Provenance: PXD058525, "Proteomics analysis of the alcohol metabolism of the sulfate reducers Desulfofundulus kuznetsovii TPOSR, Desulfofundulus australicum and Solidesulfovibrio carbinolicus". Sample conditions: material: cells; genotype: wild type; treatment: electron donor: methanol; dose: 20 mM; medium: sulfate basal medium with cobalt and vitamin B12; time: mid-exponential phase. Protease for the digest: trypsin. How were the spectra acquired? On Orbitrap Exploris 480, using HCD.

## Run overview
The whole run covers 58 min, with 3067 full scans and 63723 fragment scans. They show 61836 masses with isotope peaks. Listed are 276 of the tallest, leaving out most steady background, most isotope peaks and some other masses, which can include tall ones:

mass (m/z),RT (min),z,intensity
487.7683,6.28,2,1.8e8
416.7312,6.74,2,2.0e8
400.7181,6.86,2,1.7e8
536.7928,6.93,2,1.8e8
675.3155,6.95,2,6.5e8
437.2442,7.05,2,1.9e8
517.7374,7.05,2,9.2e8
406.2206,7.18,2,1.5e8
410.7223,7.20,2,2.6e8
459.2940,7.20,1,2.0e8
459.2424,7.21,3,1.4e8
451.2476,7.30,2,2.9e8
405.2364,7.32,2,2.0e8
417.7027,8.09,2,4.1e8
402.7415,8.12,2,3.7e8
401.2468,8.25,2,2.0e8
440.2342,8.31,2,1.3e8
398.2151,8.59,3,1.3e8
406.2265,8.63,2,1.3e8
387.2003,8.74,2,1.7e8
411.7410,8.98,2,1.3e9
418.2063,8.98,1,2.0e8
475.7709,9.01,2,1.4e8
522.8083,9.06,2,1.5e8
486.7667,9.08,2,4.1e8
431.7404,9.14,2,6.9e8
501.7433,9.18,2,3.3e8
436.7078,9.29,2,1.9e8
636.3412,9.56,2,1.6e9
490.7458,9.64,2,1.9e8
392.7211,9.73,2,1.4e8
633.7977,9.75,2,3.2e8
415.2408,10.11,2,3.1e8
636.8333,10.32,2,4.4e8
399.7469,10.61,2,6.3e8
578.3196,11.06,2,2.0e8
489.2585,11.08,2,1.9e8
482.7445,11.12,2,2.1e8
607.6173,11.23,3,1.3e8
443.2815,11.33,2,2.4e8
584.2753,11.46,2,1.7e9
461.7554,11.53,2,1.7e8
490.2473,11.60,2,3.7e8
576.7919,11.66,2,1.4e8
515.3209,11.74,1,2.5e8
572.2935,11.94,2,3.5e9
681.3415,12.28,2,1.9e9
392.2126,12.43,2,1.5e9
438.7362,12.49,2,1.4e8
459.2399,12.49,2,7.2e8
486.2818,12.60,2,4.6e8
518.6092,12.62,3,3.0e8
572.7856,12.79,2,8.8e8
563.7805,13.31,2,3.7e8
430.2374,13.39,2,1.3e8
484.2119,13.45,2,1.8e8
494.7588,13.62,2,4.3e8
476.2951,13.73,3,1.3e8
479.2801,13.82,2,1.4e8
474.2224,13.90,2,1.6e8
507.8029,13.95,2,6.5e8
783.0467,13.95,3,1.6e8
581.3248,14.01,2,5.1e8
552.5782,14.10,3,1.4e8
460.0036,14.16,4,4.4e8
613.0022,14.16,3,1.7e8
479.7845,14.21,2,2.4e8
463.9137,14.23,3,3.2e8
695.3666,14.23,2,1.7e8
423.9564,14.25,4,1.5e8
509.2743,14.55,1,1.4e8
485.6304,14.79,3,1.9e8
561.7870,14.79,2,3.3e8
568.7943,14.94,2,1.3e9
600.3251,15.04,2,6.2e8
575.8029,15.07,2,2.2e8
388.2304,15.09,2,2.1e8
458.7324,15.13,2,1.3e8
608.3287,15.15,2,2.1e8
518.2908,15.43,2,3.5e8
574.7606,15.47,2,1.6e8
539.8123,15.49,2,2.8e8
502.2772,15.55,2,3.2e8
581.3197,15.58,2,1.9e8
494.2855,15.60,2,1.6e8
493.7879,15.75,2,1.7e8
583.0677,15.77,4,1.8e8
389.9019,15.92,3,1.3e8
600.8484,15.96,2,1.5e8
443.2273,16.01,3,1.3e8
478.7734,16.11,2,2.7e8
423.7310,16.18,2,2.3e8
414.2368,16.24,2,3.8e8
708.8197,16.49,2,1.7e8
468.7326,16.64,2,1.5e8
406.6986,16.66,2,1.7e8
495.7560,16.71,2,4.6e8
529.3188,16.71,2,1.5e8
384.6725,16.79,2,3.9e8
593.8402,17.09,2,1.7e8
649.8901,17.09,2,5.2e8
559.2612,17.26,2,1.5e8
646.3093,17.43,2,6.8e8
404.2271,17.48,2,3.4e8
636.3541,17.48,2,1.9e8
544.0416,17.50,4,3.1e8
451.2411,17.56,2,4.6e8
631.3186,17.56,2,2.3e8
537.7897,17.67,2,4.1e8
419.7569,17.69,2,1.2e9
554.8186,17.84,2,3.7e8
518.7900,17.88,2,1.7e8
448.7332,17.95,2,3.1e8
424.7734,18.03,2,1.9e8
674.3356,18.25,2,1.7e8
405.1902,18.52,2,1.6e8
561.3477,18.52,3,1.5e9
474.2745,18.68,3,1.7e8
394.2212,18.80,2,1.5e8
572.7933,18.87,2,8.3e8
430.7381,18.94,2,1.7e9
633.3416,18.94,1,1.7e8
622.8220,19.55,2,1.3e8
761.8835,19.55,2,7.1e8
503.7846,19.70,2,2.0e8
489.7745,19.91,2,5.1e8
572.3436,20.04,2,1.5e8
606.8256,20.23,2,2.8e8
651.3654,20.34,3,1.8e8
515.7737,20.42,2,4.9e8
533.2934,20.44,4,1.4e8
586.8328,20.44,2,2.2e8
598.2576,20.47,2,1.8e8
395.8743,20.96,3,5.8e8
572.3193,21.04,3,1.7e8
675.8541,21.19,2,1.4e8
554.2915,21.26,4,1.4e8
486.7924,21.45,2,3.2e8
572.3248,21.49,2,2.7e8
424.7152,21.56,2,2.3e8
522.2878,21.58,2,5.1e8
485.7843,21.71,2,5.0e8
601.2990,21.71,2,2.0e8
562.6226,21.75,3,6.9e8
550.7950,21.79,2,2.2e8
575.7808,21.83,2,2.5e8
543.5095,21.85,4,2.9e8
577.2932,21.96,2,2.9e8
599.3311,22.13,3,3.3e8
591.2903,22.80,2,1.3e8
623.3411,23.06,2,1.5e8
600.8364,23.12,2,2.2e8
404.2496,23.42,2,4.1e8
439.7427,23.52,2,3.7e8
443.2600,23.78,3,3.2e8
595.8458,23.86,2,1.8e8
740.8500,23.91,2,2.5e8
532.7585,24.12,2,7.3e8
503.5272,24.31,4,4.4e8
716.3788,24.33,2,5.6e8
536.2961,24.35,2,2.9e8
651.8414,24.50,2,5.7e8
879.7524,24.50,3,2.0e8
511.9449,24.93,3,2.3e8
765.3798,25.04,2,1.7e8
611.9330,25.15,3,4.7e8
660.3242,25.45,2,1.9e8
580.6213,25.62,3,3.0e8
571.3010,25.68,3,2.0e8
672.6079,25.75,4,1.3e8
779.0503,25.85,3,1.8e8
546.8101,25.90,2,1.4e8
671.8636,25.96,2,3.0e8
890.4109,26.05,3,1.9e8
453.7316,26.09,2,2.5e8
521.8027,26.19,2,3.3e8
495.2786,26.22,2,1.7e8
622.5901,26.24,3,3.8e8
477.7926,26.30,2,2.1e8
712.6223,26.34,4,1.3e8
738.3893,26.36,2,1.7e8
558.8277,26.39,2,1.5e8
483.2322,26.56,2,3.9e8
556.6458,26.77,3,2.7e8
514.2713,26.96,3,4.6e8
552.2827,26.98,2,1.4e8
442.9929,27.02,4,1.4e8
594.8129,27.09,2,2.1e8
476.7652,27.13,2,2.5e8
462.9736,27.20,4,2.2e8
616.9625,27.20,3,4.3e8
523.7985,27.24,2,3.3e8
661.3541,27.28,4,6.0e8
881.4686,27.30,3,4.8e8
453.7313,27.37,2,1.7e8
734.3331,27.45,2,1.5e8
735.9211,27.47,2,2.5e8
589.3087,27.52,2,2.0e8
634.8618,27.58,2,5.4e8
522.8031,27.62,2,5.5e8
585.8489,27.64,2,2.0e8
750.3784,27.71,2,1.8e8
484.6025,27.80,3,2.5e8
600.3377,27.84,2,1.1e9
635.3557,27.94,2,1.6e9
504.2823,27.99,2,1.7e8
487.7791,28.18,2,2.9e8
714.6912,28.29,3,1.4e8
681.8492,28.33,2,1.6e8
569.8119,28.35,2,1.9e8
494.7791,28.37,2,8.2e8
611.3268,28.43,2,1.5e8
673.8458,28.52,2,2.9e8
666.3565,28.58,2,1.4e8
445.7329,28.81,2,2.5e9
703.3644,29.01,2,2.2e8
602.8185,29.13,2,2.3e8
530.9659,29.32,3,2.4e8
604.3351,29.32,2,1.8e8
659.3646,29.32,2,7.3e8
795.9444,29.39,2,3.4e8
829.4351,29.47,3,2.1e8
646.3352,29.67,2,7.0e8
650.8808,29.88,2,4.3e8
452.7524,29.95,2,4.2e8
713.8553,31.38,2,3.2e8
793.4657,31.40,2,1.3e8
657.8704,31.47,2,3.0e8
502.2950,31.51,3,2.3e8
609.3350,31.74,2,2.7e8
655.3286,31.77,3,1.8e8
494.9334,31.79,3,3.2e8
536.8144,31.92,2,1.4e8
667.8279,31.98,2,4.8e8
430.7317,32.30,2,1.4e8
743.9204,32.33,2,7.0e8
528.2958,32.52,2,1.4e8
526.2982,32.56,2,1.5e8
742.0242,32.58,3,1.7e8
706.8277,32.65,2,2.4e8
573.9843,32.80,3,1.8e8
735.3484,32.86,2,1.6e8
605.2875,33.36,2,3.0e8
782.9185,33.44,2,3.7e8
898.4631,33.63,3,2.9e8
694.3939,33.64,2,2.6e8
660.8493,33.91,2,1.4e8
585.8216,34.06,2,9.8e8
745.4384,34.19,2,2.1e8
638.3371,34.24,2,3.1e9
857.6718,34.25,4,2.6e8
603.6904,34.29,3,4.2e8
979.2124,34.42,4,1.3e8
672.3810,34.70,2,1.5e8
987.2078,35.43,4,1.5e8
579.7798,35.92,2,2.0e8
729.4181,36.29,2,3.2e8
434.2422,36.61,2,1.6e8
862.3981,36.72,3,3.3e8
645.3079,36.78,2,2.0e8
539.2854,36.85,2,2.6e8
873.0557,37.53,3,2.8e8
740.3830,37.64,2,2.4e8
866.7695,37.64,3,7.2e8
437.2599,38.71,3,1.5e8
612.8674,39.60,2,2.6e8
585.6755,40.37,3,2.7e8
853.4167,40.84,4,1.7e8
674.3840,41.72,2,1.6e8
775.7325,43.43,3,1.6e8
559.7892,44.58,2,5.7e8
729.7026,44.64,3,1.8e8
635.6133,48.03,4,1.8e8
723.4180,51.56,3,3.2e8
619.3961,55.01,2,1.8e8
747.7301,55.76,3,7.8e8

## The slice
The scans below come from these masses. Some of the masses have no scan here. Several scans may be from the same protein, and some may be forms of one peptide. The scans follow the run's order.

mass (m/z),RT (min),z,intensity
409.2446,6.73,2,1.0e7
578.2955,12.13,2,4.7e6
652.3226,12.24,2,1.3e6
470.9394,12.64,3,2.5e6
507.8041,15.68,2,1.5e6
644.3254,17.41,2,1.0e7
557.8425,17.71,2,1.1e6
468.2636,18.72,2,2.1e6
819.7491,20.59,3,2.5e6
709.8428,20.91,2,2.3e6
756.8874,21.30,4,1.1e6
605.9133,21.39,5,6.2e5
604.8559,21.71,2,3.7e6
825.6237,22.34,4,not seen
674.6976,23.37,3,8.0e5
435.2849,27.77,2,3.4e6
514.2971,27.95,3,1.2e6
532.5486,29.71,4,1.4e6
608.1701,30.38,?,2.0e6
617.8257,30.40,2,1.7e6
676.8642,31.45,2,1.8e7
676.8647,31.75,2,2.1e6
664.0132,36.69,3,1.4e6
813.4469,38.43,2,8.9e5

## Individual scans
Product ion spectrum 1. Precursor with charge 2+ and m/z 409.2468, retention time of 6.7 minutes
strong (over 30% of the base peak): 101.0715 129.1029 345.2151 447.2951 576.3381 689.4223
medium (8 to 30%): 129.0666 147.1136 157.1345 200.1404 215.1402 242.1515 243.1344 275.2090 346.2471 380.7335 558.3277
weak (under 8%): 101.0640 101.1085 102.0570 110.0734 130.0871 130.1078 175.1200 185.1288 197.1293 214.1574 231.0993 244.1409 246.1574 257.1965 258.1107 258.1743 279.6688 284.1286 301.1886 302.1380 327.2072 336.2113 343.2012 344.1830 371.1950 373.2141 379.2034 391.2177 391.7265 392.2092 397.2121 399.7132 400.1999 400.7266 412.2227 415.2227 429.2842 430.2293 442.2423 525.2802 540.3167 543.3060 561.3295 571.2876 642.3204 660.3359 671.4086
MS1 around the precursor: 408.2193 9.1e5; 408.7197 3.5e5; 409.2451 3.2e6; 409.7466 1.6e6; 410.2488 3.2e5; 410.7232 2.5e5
Shortlist:
1. GAIETAKK: 99%
What each peak is: 101.0715 a(2) | 101.1085 K immonium | 102.0570 E immonium | 129.0666 b(2) | 129.1029 y(1)-H2O | 130.0871 y(1)-NH3 | 130.1078 y(1)-H2O iso1 | 147.1136 y(1) | 157.1345 AI-CO internal | 185.1288 AI internal | 200.1404 AK internal | 214.1574 a(3) | 215.1402 IE-CO internal | 231.0993 ET internal | 242.1515 b(3) | 243.1344 IE internal | 257.1965 y(2)-H2O | 275.2090 y(2) | 279.6688 y(5)-H2O 2+ | 301.1886 TAK internal | 302.1380 ETA internal | 336.2113 y(6)-H2O 2+ | 343.2012 a(4) | 344.1830 IET internal | 345.2151 y(6) 2+ | 346.2471 y(3) | 371.1950 b(4) | 380.7335 y(7) 2+ | 415.2227 AIET internal | 429.2842 y(4)-H2O | 430.2293 ETAK internal | 447.2951 y(4) | 558.3277 y(5)-H2O | 576.3381 y(5) | 671.4086 y(6)-H2O | 689.4223 y(6)

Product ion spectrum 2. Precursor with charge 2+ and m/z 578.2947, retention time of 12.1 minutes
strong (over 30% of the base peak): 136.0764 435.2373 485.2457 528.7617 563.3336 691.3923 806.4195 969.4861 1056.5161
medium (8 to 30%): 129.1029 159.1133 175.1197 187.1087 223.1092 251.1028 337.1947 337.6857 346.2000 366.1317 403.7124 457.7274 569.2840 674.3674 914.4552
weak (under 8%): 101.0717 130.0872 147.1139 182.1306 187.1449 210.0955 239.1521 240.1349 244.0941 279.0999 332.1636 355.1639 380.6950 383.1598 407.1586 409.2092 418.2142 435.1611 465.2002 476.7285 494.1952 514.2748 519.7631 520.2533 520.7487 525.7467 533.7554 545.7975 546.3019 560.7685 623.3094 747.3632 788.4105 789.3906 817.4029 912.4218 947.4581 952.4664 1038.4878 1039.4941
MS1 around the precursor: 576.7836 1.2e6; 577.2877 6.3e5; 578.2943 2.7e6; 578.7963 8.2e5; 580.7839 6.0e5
Shortlist:
1. VSYDQKPYR: 99%
What each peak is: 101.0717 Q immonium | 136.0764 Y immonium | 159.1133 a(2) | 175.1197 y(1) | 187.1087 b(2) | 223.1092 SY-CO internal | 244.0941 DQ internal | 251.1028 SY internal | 279.0999 YD internal | 332.1636 b(3)-H2O | 337.6857 y(5)-NH3 2+ | 346.2000 y(5) 2+ | 366.1317 SYD internal | 403.7124 y(6) 2+ | 407.1586 YDQ internal | 418.2142 y(3)-NH3 | 435.2373 y(3) | 465.2002 b(4) | 476.7285 y(7)-NH3 2+ | 485.2457 y(7) 2+ | 520.2533 y(8)-NH3 2+ | 528.7617 y(8) 2+ | 546.3019 y(4)-NH3 | 563.3336 y(4) | 674.3674 y(5)-NH3 | 691.3923 y(5) | 788.4105 y(6)-H2O | 789.3906 y(6)-NH3 | 806.4195 y(6) | 952.4664 y(7)-NH3 | 969.4861 y(7) | 1039.4941 y(8)-NH3 | 1056.5161 y(8)

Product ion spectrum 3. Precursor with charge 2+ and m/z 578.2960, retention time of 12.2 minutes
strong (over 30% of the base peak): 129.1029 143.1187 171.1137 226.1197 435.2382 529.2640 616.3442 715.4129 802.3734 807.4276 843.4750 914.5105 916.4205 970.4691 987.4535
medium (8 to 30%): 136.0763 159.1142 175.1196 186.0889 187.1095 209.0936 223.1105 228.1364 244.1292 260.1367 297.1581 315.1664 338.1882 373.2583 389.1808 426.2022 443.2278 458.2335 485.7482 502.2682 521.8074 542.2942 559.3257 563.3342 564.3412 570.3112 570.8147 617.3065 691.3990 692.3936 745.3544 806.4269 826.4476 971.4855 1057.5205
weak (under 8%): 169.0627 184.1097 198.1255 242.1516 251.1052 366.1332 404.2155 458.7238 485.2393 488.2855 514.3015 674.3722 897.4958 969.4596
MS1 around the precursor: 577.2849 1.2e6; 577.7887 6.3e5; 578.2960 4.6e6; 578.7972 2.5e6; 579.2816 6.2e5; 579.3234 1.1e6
The same precursor as scan 2 and at about the same time. Recurring here: that scan's b(2), y(1), y(3), y(4), y(5), y(6) and y(7) 2+.
Shortlist:
1. VSYDQKPYR: 90%
What each peak is: 136.0763 Y immonium | 159.1142 a(2) | 175.1196 y(1) | 187.1095 b(2) | 338.1882 y(2) | 435.2382 y(3) | 485.2393 y(7) 2+ | 563.3342 y(4) | 674.3722 y(5)-NH3 | 691.3990 y(5) | 806.4269 y(6) | 969.4596 y(7)

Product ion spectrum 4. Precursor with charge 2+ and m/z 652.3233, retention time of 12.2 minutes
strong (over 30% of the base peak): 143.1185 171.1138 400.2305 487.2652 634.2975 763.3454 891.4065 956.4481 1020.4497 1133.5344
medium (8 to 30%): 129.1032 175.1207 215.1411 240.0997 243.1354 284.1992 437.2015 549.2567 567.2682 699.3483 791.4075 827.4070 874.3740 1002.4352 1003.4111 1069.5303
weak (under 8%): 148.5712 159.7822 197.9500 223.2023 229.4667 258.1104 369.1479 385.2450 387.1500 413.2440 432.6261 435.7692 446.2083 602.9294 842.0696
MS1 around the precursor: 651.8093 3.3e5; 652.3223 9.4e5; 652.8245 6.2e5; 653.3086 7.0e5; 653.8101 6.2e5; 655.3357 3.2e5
Shortlist:
1. AVIEQEM[Oxidation]SPQR: 99%
What each peak is: 143.1185 a(2) | 171.1138 b(2) | 175.1207 y(1) | 215.1411 IE-CO internal | 240.0997 EQ-H2O internal | 243.1354 IE internal | 258.1104 EQ internal | 284.1992 b(3) | 385.2450 a(4) | 400.2305 y(3) | 413.2440 b(4) | 437.2015 y(7)-H2O 2+ | 446.2083 y(7) 2+ | 487.2652 y(4) | 567.2682 y(9) 2+ | 634.2975 y(5) | 699.3483 y(6)-CH4SO | 763.3454 y(6) | 827.4070 y(7)-CH4SO | 874.3740 y(7)-NH3 | 891.4065 y(7) | 956.4481 y(8)-CH4SO | 1002.4352 y(8)-H2O | 1003.4111 y(8)-NH3 | 1020.4497 y(8) | 1069.5303 y(9)-CH4SO | 1133.5344 y(9)

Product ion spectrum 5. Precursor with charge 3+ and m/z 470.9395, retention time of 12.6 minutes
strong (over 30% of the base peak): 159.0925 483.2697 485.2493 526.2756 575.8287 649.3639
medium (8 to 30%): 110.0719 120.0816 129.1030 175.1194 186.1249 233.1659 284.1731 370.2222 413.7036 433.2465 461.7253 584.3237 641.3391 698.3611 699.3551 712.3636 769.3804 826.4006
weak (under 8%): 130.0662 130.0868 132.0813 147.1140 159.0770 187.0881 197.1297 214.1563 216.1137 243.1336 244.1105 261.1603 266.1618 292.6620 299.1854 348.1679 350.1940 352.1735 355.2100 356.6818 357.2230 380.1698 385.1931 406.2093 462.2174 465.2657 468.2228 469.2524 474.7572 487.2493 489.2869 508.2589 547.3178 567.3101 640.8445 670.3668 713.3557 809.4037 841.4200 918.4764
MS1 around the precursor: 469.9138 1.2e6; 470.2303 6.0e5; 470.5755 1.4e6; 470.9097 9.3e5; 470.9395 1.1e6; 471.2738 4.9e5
Shortlist:
1. LFGKPELHGTRR: 99%
What each peak is: 110.0719 H immonium | 120.0816 F immonium | 175.1194 y(1) | 233.1659 a(2) | 261.1603 b(2) | 370.2222 y(6) 2+ | 433.2465 y(11) 3+ | 465.2657 precursor-NH3 3+ | 474.7572 y(8)-NH3 2+ | 483.2697 y(8) 2+ | 489.2869 y(4) | 547.3178 y(9) 2+ | 567.3101 y(10)-NH3 2+ | 575.8287 y(10) 2+ | 640.8445 y(11)-NH3 2+ | 649.3639 y(11) 2+
Apparently also in the isolation window: RAAADVGGWGNAHK [z=3] - 147.1140 y(1) | 284.1731 y(2) | 299.1854 b(3) | 355.2100 y(3) | 469.2524 y(4) | 485.2493 b(5) | 526.2756 y(5) | 641.3391 b(7) | 698.3611 b(8) | 769.3804 y(7) | 826.4006 y(8)

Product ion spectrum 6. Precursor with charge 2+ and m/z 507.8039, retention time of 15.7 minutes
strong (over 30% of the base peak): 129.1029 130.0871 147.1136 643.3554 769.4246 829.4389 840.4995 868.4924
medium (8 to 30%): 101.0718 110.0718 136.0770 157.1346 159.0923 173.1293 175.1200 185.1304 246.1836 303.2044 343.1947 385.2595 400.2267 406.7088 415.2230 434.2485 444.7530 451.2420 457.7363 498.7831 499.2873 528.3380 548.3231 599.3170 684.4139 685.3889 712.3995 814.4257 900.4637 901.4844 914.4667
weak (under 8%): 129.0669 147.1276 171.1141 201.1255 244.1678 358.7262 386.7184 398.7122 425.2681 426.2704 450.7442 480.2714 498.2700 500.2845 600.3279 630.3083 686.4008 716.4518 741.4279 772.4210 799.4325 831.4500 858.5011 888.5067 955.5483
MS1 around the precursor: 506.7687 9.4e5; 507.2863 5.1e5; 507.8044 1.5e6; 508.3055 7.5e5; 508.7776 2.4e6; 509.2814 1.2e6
Shortlist:
1. RLEEALGVK: 99%
What each peak is: 129.1029 y(1)-H2O | 130.0871 y(1)-NH3 | 147.1136 y(1) | 244.1678 y(5) 2+ | 246.1836 y(2) | 303.2044 y(3) | 499.2873 precursor-NH3 2+ | 599.3170 b(5) | 712.3995 b(6) | 741.4279 a(7) | 769.4246 b(7) | 840.4995 a(8) | 858.5011 y(8) | 868.4924 b(8)

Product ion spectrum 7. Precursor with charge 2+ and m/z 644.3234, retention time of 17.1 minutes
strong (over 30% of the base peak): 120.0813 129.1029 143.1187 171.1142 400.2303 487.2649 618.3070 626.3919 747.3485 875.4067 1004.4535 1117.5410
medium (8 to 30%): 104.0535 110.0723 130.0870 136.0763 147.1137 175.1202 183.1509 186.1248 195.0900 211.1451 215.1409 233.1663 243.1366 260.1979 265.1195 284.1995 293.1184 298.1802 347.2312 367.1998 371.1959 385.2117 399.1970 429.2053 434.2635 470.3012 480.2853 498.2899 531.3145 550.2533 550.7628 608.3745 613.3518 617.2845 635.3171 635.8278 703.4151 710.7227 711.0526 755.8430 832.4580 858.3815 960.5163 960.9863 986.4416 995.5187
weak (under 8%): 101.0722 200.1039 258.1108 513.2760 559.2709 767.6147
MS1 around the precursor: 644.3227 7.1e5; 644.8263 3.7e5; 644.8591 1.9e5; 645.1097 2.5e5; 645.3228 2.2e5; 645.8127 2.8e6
Against scan 4, the neutral mass is about 16.00 Da lighter. The peaks in common include that scan's b(2), b(3), y(1), y(3) and y(4). Moved by the same mass: scan 4's y(5) to 618.3070, y(6) to 747.3485, y(7) to 875.4067, y(8) to 1004.4535, y(9) to 1117.5410.
Shortlist:
1. AVIEQEMSPQR: 99%
What each peak is: 101.0722 Q immonium | 104.0535 M immonium | 143.1187 a(2) | 171.1142 b(2) | 175.1202 y(1) | 215.1409 IE-CO internal | 243.1366 IE internal | 258.1108 EQ internal | 284.1995 b(3) | 371.1959 IEQ internal | 400.2303 y(3) | 429.2053 y(7)-H2O 2+ | 487.2649 y(4) | 550.7628 y(9)-NH3 2+ | 559.2709 y(9) 2+ | 618.3070 y(5) | 635.3171 precursor-H2O 2+ | 747.3485 y(6) | 858.3815 y(7)-NH3 | 875.4067 y(7) | 986.4416 y(8)-H2O | 1004.4535 y(8) | 1117.5410 y(9)

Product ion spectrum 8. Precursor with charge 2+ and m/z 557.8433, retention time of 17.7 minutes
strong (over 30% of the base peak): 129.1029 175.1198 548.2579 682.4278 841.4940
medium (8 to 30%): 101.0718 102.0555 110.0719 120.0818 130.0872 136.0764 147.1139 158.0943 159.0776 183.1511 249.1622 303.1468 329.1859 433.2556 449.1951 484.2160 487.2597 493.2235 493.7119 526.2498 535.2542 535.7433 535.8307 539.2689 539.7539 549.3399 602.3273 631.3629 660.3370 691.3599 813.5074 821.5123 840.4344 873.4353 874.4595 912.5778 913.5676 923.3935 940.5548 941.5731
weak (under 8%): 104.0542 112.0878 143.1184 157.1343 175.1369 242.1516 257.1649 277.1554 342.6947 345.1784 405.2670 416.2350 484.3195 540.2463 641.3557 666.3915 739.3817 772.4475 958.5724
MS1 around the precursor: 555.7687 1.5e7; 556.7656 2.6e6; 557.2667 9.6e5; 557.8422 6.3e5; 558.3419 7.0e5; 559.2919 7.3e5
Shortlist:
1. LYRPTPLVR: 95%
What each peak is: 112.0878 R-NH3 immonium | 136.0764 Y immonium | 158.0943 y(1)-NH3 | 175.1198 y(1) | 249.1622 a(2) | 257.1649 y(2)-NH3 | 277.1554 b(2) | 405.2670 a(3) | 416.2350 b(3)-NH3 | 433.2556 b(3) | 484.3195 y(4) | 631.3629 b(5) | 682.4278 y(6) | 821.5123 y(7)-NH3 | 841.4940 b(7) | 940.5548 b(8)

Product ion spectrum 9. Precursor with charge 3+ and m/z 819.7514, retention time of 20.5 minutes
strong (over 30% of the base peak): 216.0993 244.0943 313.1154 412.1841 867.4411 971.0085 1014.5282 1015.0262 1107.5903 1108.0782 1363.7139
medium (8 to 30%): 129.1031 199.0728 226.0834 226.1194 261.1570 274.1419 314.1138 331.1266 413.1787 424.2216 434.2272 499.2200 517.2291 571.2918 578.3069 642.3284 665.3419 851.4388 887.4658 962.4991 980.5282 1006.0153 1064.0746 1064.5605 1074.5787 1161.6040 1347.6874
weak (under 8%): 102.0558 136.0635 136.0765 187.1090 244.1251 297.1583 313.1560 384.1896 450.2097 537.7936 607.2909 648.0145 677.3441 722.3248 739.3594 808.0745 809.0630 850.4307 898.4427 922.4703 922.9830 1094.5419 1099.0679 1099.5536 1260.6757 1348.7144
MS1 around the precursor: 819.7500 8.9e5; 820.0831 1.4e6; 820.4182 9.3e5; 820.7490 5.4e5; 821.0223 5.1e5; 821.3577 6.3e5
Shortlist:
1. NESVSPAGSHKPNTAIPQAFYNK: 99%
What each peak is: 102.0558 E immonium | 129.1031 y(1)-H2O | 136.0765 Y immonium | 187.1090 SV internal | 216.0993 a(2) | 226.0834 b(2)-H2O | 226.1194 PQ internal | 244.0943 b(2) | 261.1570 y(2) | 274.1419 SVS internal | 297.1583 PQA internal | 313.1154 b(3)-H2O | 313.1560 y(5)-NH3 2+ | 331.1266 b(3) | 384.1896 PNTA internal | 412.1841 b(4)-H2O | 424.2216 y(3) | 434.2272 y(7) 2+ | 450.2097 PAGSH internal | 499.2200 b(5)-H2O | 517.2291 b(5) | 571.2918 y(4) | 578.3069 PAGSHK internal | 607.2909 PQAFY internal | 642.3284 y(5) | 739.3594 b(15) 2+ | 867.4411 y(7) | 962.4991 y(18)-NH3 2+ | 971.0085 y(18) 2+ | 980.5282 y(8) | 1006.0153 y(19)-NH3 2+ | 1014.5282 y(19) 2+ | 1015.0262 y(19) 2+ iso1 | 1099.0679 y(21)-NH3 2+ | 1363.7139 y(12)

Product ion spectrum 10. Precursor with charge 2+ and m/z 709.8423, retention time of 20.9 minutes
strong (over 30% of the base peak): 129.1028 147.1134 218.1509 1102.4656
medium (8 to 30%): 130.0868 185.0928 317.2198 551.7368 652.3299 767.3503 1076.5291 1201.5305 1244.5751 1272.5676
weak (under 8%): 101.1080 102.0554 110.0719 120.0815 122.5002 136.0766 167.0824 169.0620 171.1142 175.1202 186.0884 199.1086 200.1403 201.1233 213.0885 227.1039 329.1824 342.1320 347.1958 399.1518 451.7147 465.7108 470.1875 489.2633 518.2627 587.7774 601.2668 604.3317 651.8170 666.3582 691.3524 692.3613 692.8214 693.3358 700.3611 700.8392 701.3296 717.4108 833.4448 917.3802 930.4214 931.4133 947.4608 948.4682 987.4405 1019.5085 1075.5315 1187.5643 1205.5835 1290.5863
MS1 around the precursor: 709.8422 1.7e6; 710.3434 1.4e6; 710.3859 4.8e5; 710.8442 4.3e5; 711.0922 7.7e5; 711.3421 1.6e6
Shortlist:
1. GQFRYDYGDVAK: 99%
What each peak is: 101.1080 K immonium | 120.0815 F immonium | 129.1028 y(1)-H2O | 130.0868 y(1)-NH3 | 136.0766 Y immonium | 147.1134 y(1) | 169.0620 b(2)-NH3 | 171.1142 VA internal | 186.0884 b(2) | 200.1403 y(2)-H2O | 201.1233 y(2)-NH3 | 218.1509 y(2) | 317.2198 y(3) | 465.7108 b(7) 2+ | 489.2633 b(4) | 551.7368 b(9) 2+ | 601.2668 b(10) 2+ | 652.3299 b(5) | 700.8392 precursor-H2O 2+ | 701.3296 precursor-NH3 2+ | 767.3503 b(6) | 930.4214 b(7) | 987.4405 b(8) | 1102.4656 b(9) | 1201.5305 b(10) | 1244.5751 a(11) | 1272.5676 b(11)

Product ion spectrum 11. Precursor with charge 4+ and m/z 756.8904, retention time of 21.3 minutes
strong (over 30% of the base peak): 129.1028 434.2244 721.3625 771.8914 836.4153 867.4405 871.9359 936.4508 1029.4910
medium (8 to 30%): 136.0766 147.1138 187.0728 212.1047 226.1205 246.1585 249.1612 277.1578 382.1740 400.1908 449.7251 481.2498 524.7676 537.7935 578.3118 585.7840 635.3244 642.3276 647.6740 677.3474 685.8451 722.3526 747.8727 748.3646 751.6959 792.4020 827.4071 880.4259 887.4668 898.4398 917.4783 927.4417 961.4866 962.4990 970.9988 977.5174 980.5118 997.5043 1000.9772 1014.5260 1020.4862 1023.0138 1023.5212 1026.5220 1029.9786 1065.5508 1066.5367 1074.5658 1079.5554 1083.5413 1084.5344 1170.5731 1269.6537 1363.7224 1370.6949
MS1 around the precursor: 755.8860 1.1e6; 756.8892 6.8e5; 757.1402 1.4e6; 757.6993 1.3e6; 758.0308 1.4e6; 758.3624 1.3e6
Compared with scan 9, the neutral mass is about 567.30 Da heavier. The peaks in common include that scan's y(5), y(7), y(7) 2+, y(18) 2+ and y(19) 2+. Moved by the same mass, divided by the ion's charge: scan 9's b(3) to 898.4398 (b(7) here), b(5) to 1084.5344 (b(9) here), b(15) 2+ to 1023.0138 (b(19) 2+ here).
Shortlist:
1. IYYKNESVSPAGSHKPNTAIPQAFYNK: 90%
What each peak is: 129.1028 y(1)-H2O | 136.0766 Y immonium | 147.1138 y(1) | 226.1205 PAG internal | 249.1612 a(2) | 277.1578 b(2) | 434.2244 y(7) 2+ | 449.7251 b(7) 2+ | 578.3118 PAGSHK internal | 642.3276 y(5) | 647.6740 y(18) 3+ | 867.4405 y(7) | 880.4259 b(7)-H2O | 898.4398 b(7) | 962.4990 y(18)-NH3 2+ | 970.9988 y(18) 2+ | 997.5043 b(8) | 1014.5260 y(19) 2+ | 1023.0138 b(19) 2+ | 1023.5212 b(19) 2+ iso1 | 1066.5367 b(9)-H2O | 1079.5554 b(20) 2+ | 1084.5344 b(9)
Apparently also in the isolation window: GGVGEEAETATVSGPHAQFAEAR [z=3] - 246.1585 y(2) | 721.3625 y(6) | 792.4020 y(7) | 1026.5220 y(9) | 1083.5413 y(10) | 1170.5731 y(11) | 1370.6949 y(13)

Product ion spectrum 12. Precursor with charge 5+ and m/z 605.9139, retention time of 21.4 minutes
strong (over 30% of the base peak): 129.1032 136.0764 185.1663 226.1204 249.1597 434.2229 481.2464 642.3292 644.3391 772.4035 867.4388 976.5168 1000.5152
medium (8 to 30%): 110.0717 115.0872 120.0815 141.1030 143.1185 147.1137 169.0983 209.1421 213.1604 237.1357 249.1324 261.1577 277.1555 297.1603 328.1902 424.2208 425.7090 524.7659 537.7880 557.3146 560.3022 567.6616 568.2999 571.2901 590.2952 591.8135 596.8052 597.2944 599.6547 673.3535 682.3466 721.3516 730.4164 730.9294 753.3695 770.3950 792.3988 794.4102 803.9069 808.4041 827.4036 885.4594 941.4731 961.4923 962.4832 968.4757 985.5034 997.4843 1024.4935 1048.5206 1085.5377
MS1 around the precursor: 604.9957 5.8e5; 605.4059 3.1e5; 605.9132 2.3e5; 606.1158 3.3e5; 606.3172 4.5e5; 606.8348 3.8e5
Shortlist:
1. IYYKNESVSPAGSHKPNTAIPQAFYNK selected as M+1: 70%
2. IYYKN[Deamidated]ESVSPAGSHKPNTAIPQAFYNK: 15%
3. IYYKNESVSPAGSHKPN[Deamidated]TAIPQAFYNK: 5%
A deamidated peptide is hard to tell from a heavier isotope of the unmodified one.
What each peak is, taking the likeliest candidate: 110.0717 H immonium | 120.0815 F immonium | 129.1032 y(1)-H2O | 136.0764 Y immonium | 147.1137 y(1) | 226.1204 PAG internal | 249.1597 a(2) | 261.1577 y(2) | 277.1555 b(2) | 424.2208 y(3) | 425.7090 y(7)-NH3 2+ | 434.2229 y(7) 2+ | 568.2999 y(10)-NH3 2+ | 571.2901 y(4) | 642.3292 y(5) | 673.3535 y(12)-H2O 2+ | 753.3695 y(6)-NH3 | 770.3950 y(6) | 867.4388 y(7) | 962.4832 y(18)-NH3 2+

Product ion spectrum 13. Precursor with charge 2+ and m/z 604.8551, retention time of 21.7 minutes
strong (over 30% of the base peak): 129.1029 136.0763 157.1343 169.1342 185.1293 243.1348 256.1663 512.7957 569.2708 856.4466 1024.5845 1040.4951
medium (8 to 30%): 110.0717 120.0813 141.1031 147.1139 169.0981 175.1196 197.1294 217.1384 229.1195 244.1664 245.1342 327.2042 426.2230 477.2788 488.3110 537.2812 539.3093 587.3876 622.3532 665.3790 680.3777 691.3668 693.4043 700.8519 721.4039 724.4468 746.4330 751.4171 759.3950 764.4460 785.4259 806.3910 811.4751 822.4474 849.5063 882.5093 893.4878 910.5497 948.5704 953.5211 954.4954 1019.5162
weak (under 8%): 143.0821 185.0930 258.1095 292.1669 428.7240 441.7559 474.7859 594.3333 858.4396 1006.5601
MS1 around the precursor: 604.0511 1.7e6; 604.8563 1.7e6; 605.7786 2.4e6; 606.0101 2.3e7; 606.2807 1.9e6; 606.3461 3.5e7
Shortlist:
1. AIAAASHVKVEL: 99%
What each peak is: 110.0717 H immonium | 143.0821 AA internal | 157.1343 a(2) | 185.1293 b(2) | 229.1195 VE internal | 243.1348 y(2)-H2O | 256.1663 b(3) | 327.2042 b(4) | 441.7559 y(8) 2+ | 474.7859 b(10) 2+ | 477.2788 y(9) 2+ | 488.3110 y(4) | 512.7957 y(10) 2+ | 539.3093 b(11) 2+ | 587.3876 y(5) | 693.4043 a(8) | 721.4039 b(8) | 724.4468 y(6) | 811.4751 y(7) | 849.5063 b(9) | 882.5093 y(8) | 948.5704 b(10) | 1006.5601 y(10)-H2O | 1024.5845 y(10)

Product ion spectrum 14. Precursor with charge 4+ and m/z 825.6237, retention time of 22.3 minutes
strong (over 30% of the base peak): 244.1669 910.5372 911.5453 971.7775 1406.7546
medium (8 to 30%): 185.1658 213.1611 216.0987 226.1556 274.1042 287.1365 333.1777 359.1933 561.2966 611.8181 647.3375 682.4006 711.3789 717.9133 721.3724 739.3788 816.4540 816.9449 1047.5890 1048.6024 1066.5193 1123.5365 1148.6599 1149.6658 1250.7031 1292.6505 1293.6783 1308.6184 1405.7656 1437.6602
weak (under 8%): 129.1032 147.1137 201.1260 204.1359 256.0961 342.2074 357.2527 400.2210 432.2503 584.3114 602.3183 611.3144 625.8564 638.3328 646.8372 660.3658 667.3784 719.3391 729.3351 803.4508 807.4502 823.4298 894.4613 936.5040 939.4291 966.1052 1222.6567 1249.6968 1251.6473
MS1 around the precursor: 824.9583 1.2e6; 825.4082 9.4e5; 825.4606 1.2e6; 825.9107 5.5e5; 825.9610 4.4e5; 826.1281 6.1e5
Shortlist: no peptide assigned

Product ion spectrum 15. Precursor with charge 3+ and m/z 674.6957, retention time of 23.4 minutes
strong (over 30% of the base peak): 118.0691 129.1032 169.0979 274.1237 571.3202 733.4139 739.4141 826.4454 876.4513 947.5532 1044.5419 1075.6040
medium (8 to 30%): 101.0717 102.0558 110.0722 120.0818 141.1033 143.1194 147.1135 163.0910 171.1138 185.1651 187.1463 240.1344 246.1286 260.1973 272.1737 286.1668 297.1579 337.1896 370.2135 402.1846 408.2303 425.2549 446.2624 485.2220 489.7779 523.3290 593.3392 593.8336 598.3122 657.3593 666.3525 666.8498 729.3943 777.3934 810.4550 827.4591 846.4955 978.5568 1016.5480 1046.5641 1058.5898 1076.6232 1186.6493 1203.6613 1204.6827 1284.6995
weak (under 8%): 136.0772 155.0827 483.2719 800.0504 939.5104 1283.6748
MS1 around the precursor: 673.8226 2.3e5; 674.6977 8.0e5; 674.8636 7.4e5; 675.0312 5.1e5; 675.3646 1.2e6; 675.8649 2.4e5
Shortlist:
1. KGVTFEDVPAPAAPAPGAAKQ: 90%
What each peak is: 101.0717 Q immonium | 102.0558 E immonium | 120.0818 F immonium | 169.0979 b(2)-NH3 | 240.1344 APA internal | 286.1668 y(6) 2+ | 297.1579 APGA internal | 337.1896 PAPA internal | 370.2135 y(8) 2+ | 408.2303 PAPAA internal | 425.2549 PGAAK internal | 489.7779 y(11) 2+ | 571.3202 y(6) | 598.3122 b(12)-NH3 2+ | 739.4141 y(8) | 777.3934 b(7) | 810.4550 y(9) | 876.4513 b(8) | 978.5568 y(11) | 1016.5480 a(10) | 1044.5419 b(10) | 1283.6748 b(13)

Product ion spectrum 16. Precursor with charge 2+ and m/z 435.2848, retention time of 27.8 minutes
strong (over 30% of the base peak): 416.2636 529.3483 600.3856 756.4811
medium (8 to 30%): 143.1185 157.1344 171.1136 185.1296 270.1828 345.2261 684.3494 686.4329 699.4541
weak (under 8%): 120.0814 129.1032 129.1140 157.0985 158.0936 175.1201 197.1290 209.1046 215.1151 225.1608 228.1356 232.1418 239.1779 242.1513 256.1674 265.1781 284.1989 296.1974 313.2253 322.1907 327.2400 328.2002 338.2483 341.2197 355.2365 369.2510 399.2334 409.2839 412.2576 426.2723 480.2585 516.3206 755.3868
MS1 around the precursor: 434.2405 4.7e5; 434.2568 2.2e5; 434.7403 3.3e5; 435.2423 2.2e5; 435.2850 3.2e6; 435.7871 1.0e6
Shortlist:
1. LGVALALGR: 99%
What each peak is: 129.1032 GV-CO internal | 129.1140 R immonium | 143.1185 a(2) | 157.0985 GV internal | 157.1344 AL-CO internal | 158.0936 y(1)-NH3 | 171.1136 b(2) | 175.1201 y(1) | 185.1296 AL internal | 215.1151 y(2)-NH3 | 228.1356 GVA internal | 232.1418 y(2) | 242.1513 ALG internal | 256.1674 ALA internal | 265.1781 y(5) 2+ | 270.1828 b(3) | 284.1989 VAL internal | 313.2253 a(4) | 328.2002 y(3)-NH3 | 341.2197 b(4) | 345.2261 y(3) | 355.2365 VALA internal | 369.2510 ALAL internal | 399.2334 y(4)-NH3 | 416.2636 y(4) | 529.3483 y(5) | 600.3856 y(6) | 699.4541 y(7) | 756.4811 y(8)

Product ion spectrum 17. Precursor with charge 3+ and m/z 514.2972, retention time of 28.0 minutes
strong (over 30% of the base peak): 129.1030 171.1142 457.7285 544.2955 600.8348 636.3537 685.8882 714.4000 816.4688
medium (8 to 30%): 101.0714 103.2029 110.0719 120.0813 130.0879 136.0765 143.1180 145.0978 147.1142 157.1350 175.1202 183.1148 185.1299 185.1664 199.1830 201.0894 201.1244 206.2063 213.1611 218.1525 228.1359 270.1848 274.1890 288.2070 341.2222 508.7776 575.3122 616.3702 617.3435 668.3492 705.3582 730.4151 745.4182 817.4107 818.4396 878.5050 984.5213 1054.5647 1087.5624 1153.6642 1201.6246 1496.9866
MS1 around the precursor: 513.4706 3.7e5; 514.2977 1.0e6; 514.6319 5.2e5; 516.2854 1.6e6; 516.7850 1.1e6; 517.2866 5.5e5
Relative to scan 16, this peptide measures about 671.31 Da heavier. The peaks in common include that scan's b(2), b(3) and b(4). Moved by the same mass, divided by the ion's charge: that scan's y(4) to 1087.5624 (y(10) here), y(5) 2+ to 600.8348 (y(11) 2+ here).
Shortlist:
1. LGVALALGRDVEEAK: 99%
What each peak is: 129.1030 y(1)-H2O | 130.0879 y(1)-NH3 | 143.1180 a(2) | 147.1142 y(1) | 157.1350 AL-CO internal | 171.1142 b(2) | 185.1299 AL internal | 201.0894 EA internal | 201.1244 y(2)-NH3 | 218.1525 y(2) | 228.1359 GVA internal | 270.1848 b(3) | 341.2222 b(4) | 508.7776 y(9) 2+ | 544.2955 y(10) 2+ | 575.3122 y(5) | 600.8348 y(11) 2+ | 636.3537 y(12) 2+ | 685.8882 y(13) 2+ | 714.4000 y(14) 2+ | 1087.5624 y(10)

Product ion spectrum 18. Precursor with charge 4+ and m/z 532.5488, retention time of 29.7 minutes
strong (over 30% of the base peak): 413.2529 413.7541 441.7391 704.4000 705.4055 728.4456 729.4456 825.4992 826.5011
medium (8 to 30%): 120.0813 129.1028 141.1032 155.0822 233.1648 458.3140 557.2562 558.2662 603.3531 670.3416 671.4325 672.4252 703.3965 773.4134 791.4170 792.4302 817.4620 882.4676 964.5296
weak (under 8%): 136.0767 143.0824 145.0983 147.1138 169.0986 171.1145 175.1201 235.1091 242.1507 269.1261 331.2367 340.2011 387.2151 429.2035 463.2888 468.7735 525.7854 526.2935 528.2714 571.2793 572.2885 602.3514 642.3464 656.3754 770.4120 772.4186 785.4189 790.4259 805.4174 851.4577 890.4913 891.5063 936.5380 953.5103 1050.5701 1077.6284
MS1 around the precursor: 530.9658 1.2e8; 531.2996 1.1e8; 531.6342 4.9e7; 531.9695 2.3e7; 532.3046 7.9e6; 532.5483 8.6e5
Shortlist:
1. LFLRTEGFLPAPETSHAIK: 99%
What each peak is: 120.0813 F immonium | 129.1028 y(1)-H2O | 147.1138 y(1) | 233.1648 a(2) | 331.2367 y(3) | 441.7391 y(8) 2+ | 525.7854 y(10) 2+ | 656.3754 y(6) | 785.4189 y(7) | 817.4620 b(7) | 882.4676 y(8) | 936.5380 a(8) | 953.5103 y(9) | 964.5296 b(8) | 1050.5701 y(10)

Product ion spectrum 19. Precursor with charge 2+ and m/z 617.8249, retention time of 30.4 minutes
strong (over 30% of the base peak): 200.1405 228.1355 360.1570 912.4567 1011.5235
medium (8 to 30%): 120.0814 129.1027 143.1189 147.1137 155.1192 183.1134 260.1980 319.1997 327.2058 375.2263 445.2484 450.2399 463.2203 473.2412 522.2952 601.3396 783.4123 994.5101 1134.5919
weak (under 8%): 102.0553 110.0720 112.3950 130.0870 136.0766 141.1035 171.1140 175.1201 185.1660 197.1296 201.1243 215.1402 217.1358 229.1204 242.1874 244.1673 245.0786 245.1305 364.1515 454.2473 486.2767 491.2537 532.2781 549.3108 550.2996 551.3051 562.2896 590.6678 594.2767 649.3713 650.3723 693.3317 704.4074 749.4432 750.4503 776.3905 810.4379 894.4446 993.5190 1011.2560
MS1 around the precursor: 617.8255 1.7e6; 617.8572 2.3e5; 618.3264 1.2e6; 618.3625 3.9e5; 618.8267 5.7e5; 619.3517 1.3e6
Shortlist: no peptide assigned

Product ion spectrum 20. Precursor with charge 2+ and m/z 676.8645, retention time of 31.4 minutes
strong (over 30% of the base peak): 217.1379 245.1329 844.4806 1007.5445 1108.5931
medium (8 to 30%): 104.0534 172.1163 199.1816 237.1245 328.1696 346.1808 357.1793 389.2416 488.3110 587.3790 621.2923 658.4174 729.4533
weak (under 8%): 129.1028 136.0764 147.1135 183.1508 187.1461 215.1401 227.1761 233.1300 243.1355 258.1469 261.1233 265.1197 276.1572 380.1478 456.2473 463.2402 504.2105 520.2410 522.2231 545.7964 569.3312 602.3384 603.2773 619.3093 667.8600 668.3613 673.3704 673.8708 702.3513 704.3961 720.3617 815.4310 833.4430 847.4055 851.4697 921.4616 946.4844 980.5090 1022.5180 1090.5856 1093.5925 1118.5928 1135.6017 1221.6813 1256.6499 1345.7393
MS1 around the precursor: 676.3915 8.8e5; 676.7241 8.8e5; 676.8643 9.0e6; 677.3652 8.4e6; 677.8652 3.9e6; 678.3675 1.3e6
Shortlist:
1. MLTYDAAVVLEK: 99%
What each peak is: 104.0534 M immonium | 129.1028 y(1)-H2O | 136.0764 Y immonium | 147.1135 y(1) | 187.1461 LT-CO internal | 215.1401 LT internal | 217.1379 a(2) | 237.1245 TY-CO internal | 243.1355 LE internal | 245.1329 b(2) | 258.1469 y(2)-H2O | 265.1197 TY internal | 276.1572 y(2) | 328.1696 b(3)-H2O | 346.1808 b(3) | 357.1793 DAAV internal | 380.1478 TYD internal | 389.2416 y(3) | 488.3110 y(4) | 545.7964 y(10)-H2O 2+ | 587.3790 y(5) | 602.3384 y(11)-H2O 2+ | 658.4174 y(6) | 667.8600 precursor-H2O 2+ | 668.3613 precursor-H2O 2+ iso1 | 729.4533 y(7) | 844.4806 y(8) | 847.4055 b(8)-H2O | 1007.5445 y(9) | 1090.5856 y(10)-H2O | 1108.5931 y(10) | 1221.6813 y(11)
Apparently also in the isolation window: IILENVPILTTGTERETK [z=3] - 227.1761 b(2) | 921.4616 y(8) | 1022.5180 y(9) | 1135.6017 y(10) | 1345.7393 y(12)

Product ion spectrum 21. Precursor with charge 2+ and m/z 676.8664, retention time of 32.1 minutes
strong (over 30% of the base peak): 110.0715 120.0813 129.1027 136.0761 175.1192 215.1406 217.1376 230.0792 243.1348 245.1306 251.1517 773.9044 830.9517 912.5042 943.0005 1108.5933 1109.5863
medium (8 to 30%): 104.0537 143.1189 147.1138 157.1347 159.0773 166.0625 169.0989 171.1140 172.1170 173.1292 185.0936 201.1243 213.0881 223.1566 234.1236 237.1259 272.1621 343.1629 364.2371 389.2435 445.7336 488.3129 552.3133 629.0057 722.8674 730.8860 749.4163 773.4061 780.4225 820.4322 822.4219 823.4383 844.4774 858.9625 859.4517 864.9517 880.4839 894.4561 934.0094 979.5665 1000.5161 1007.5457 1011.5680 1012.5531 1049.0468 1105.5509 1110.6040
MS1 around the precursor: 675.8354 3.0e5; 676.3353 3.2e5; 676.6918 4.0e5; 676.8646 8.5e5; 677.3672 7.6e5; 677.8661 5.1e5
Same precursor as scan 20. Recurring here: scan 20's b(2), y(1), y(3), y(4), y(8), y(9) and y(10).
Shortlist:
1. MLTYDAAVVLEK: 99%
What each peak is: 104.0537 M immonium | 129.1027 y(1)-H2O | 136.0761 Y immonium | 147.1138 y(1) | 217.1376 a(2) | 245.1306 b(2) | 389.2435 y(3) | 488.3129 y(4) | 844.4774 y(8) | 1007.5457 y(9) | 1108.5933 y(10)

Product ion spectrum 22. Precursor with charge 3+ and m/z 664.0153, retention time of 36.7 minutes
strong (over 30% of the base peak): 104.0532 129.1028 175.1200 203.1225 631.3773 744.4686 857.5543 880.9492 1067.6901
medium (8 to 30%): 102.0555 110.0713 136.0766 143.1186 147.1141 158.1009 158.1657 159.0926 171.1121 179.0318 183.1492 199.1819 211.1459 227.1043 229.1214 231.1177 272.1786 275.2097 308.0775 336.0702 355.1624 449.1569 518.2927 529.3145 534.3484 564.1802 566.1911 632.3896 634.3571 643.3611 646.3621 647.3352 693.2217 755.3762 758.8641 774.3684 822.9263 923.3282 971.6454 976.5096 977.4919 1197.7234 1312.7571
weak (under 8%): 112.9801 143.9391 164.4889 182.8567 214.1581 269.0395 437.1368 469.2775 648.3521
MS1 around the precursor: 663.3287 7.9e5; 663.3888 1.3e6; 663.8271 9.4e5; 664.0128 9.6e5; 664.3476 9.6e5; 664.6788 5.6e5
Shortlist: no peptide assigned

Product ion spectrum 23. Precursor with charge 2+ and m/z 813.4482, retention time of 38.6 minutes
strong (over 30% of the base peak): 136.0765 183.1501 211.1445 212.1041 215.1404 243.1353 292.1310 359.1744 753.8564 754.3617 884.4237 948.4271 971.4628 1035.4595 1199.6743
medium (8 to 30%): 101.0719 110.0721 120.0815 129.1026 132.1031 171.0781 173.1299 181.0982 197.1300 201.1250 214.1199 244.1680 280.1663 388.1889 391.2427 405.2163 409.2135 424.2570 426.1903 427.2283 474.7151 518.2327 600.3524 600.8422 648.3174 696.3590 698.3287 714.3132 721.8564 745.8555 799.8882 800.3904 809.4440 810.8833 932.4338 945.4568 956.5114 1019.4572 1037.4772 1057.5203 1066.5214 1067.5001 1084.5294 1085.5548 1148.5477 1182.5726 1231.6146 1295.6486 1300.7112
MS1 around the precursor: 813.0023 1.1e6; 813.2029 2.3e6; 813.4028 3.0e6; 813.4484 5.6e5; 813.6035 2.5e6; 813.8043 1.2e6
Shortlist:
1. EPVTPEQLEVIFPK: 60%
2. other: 40%
What each peak is: 101.0719 Q immonium | 120.0815 F immonium | 129.1026 y(1)-H2O | 244.1680 y(2) | 409.2135 b(4)-H2O | 1199.6743 y(10) | 1300.7112 y(11)

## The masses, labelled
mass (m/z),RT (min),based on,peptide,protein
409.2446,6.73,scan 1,GAIETAKK,trpB
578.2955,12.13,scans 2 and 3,VSYDQKPYR,trpB
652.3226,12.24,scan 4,AVIEQEM[Oxidation]SPQR,trpB
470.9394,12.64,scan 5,LFGKPELHGTRR,purT
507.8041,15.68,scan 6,RLEEALGVK,trpB
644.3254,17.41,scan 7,AVIEQEMSPQR,trpB
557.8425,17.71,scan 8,LYRPTPLVR,trpB
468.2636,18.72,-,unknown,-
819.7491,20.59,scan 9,NESVSPAGSHKPNTAIPQAFYNK,trpB
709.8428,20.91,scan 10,GQFRYDYGDVAK,trpB
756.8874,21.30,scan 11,IYYKNESVSPAGSHKPNTAIPQAFYNK,trpB
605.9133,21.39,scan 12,IYYKNESVSPAGSHKPNTAIPQAFYNK selected as M+1 (uncertain),trpB
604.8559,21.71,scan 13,AIAAASHVKVEL,purT
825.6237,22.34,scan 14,unknown,-
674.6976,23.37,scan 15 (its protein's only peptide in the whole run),KGVTFEDVPAPAAPAPGAAKQ,Protein-export membrane protein SecG (A0A4P6HKS3) (rests on one peptide)
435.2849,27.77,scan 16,LGVALALGR,purT
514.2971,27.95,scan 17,LGVALALGRDVEEAK,purT
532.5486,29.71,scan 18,LFLRTEGFLPAPETSHAIK,trpB
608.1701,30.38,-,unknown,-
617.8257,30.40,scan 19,unknown,-
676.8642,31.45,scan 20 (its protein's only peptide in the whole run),MLTYDAAVVLEK,Amphi-Trp domain-containing protein (A0A4P6HKU0) (rests on one peptide)
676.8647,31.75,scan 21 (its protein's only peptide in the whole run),MLTYDAAVVLEK,Amphi-Trp domain-containing protein (A0A4P6HKU0) (rests on one peptide)
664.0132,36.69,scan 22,unknown,-
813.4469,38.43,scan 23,EPVTPEQLEVIFPK (uncertain),"trpB, if the peptide is right"

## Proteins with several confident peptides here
- Scans 1, 2, 3, 4, 6, 7, 8, 9, 10, 11, 12 and 18: 9 peptides of Tryptophan synthase beta chain (trpB, A0A4P6HJQ9, Solidesulfovibrio carbinolicus). These scans cover residues 51-61, 75-83, 86-94, 97-123, 161-169, 301-312 and 370-396 of its 447 residues. Scan 23 may belong here too.
- Scans 5, 13, 16 and 17: 4 peptides of Formate-dependent phosphoribosylglycinamide formyltransferase (purT, A0A4P6HHF1, Solidesulfovibrio carbinolicus). These scans cover residues 353-379 and 382-393 of its 393 residues.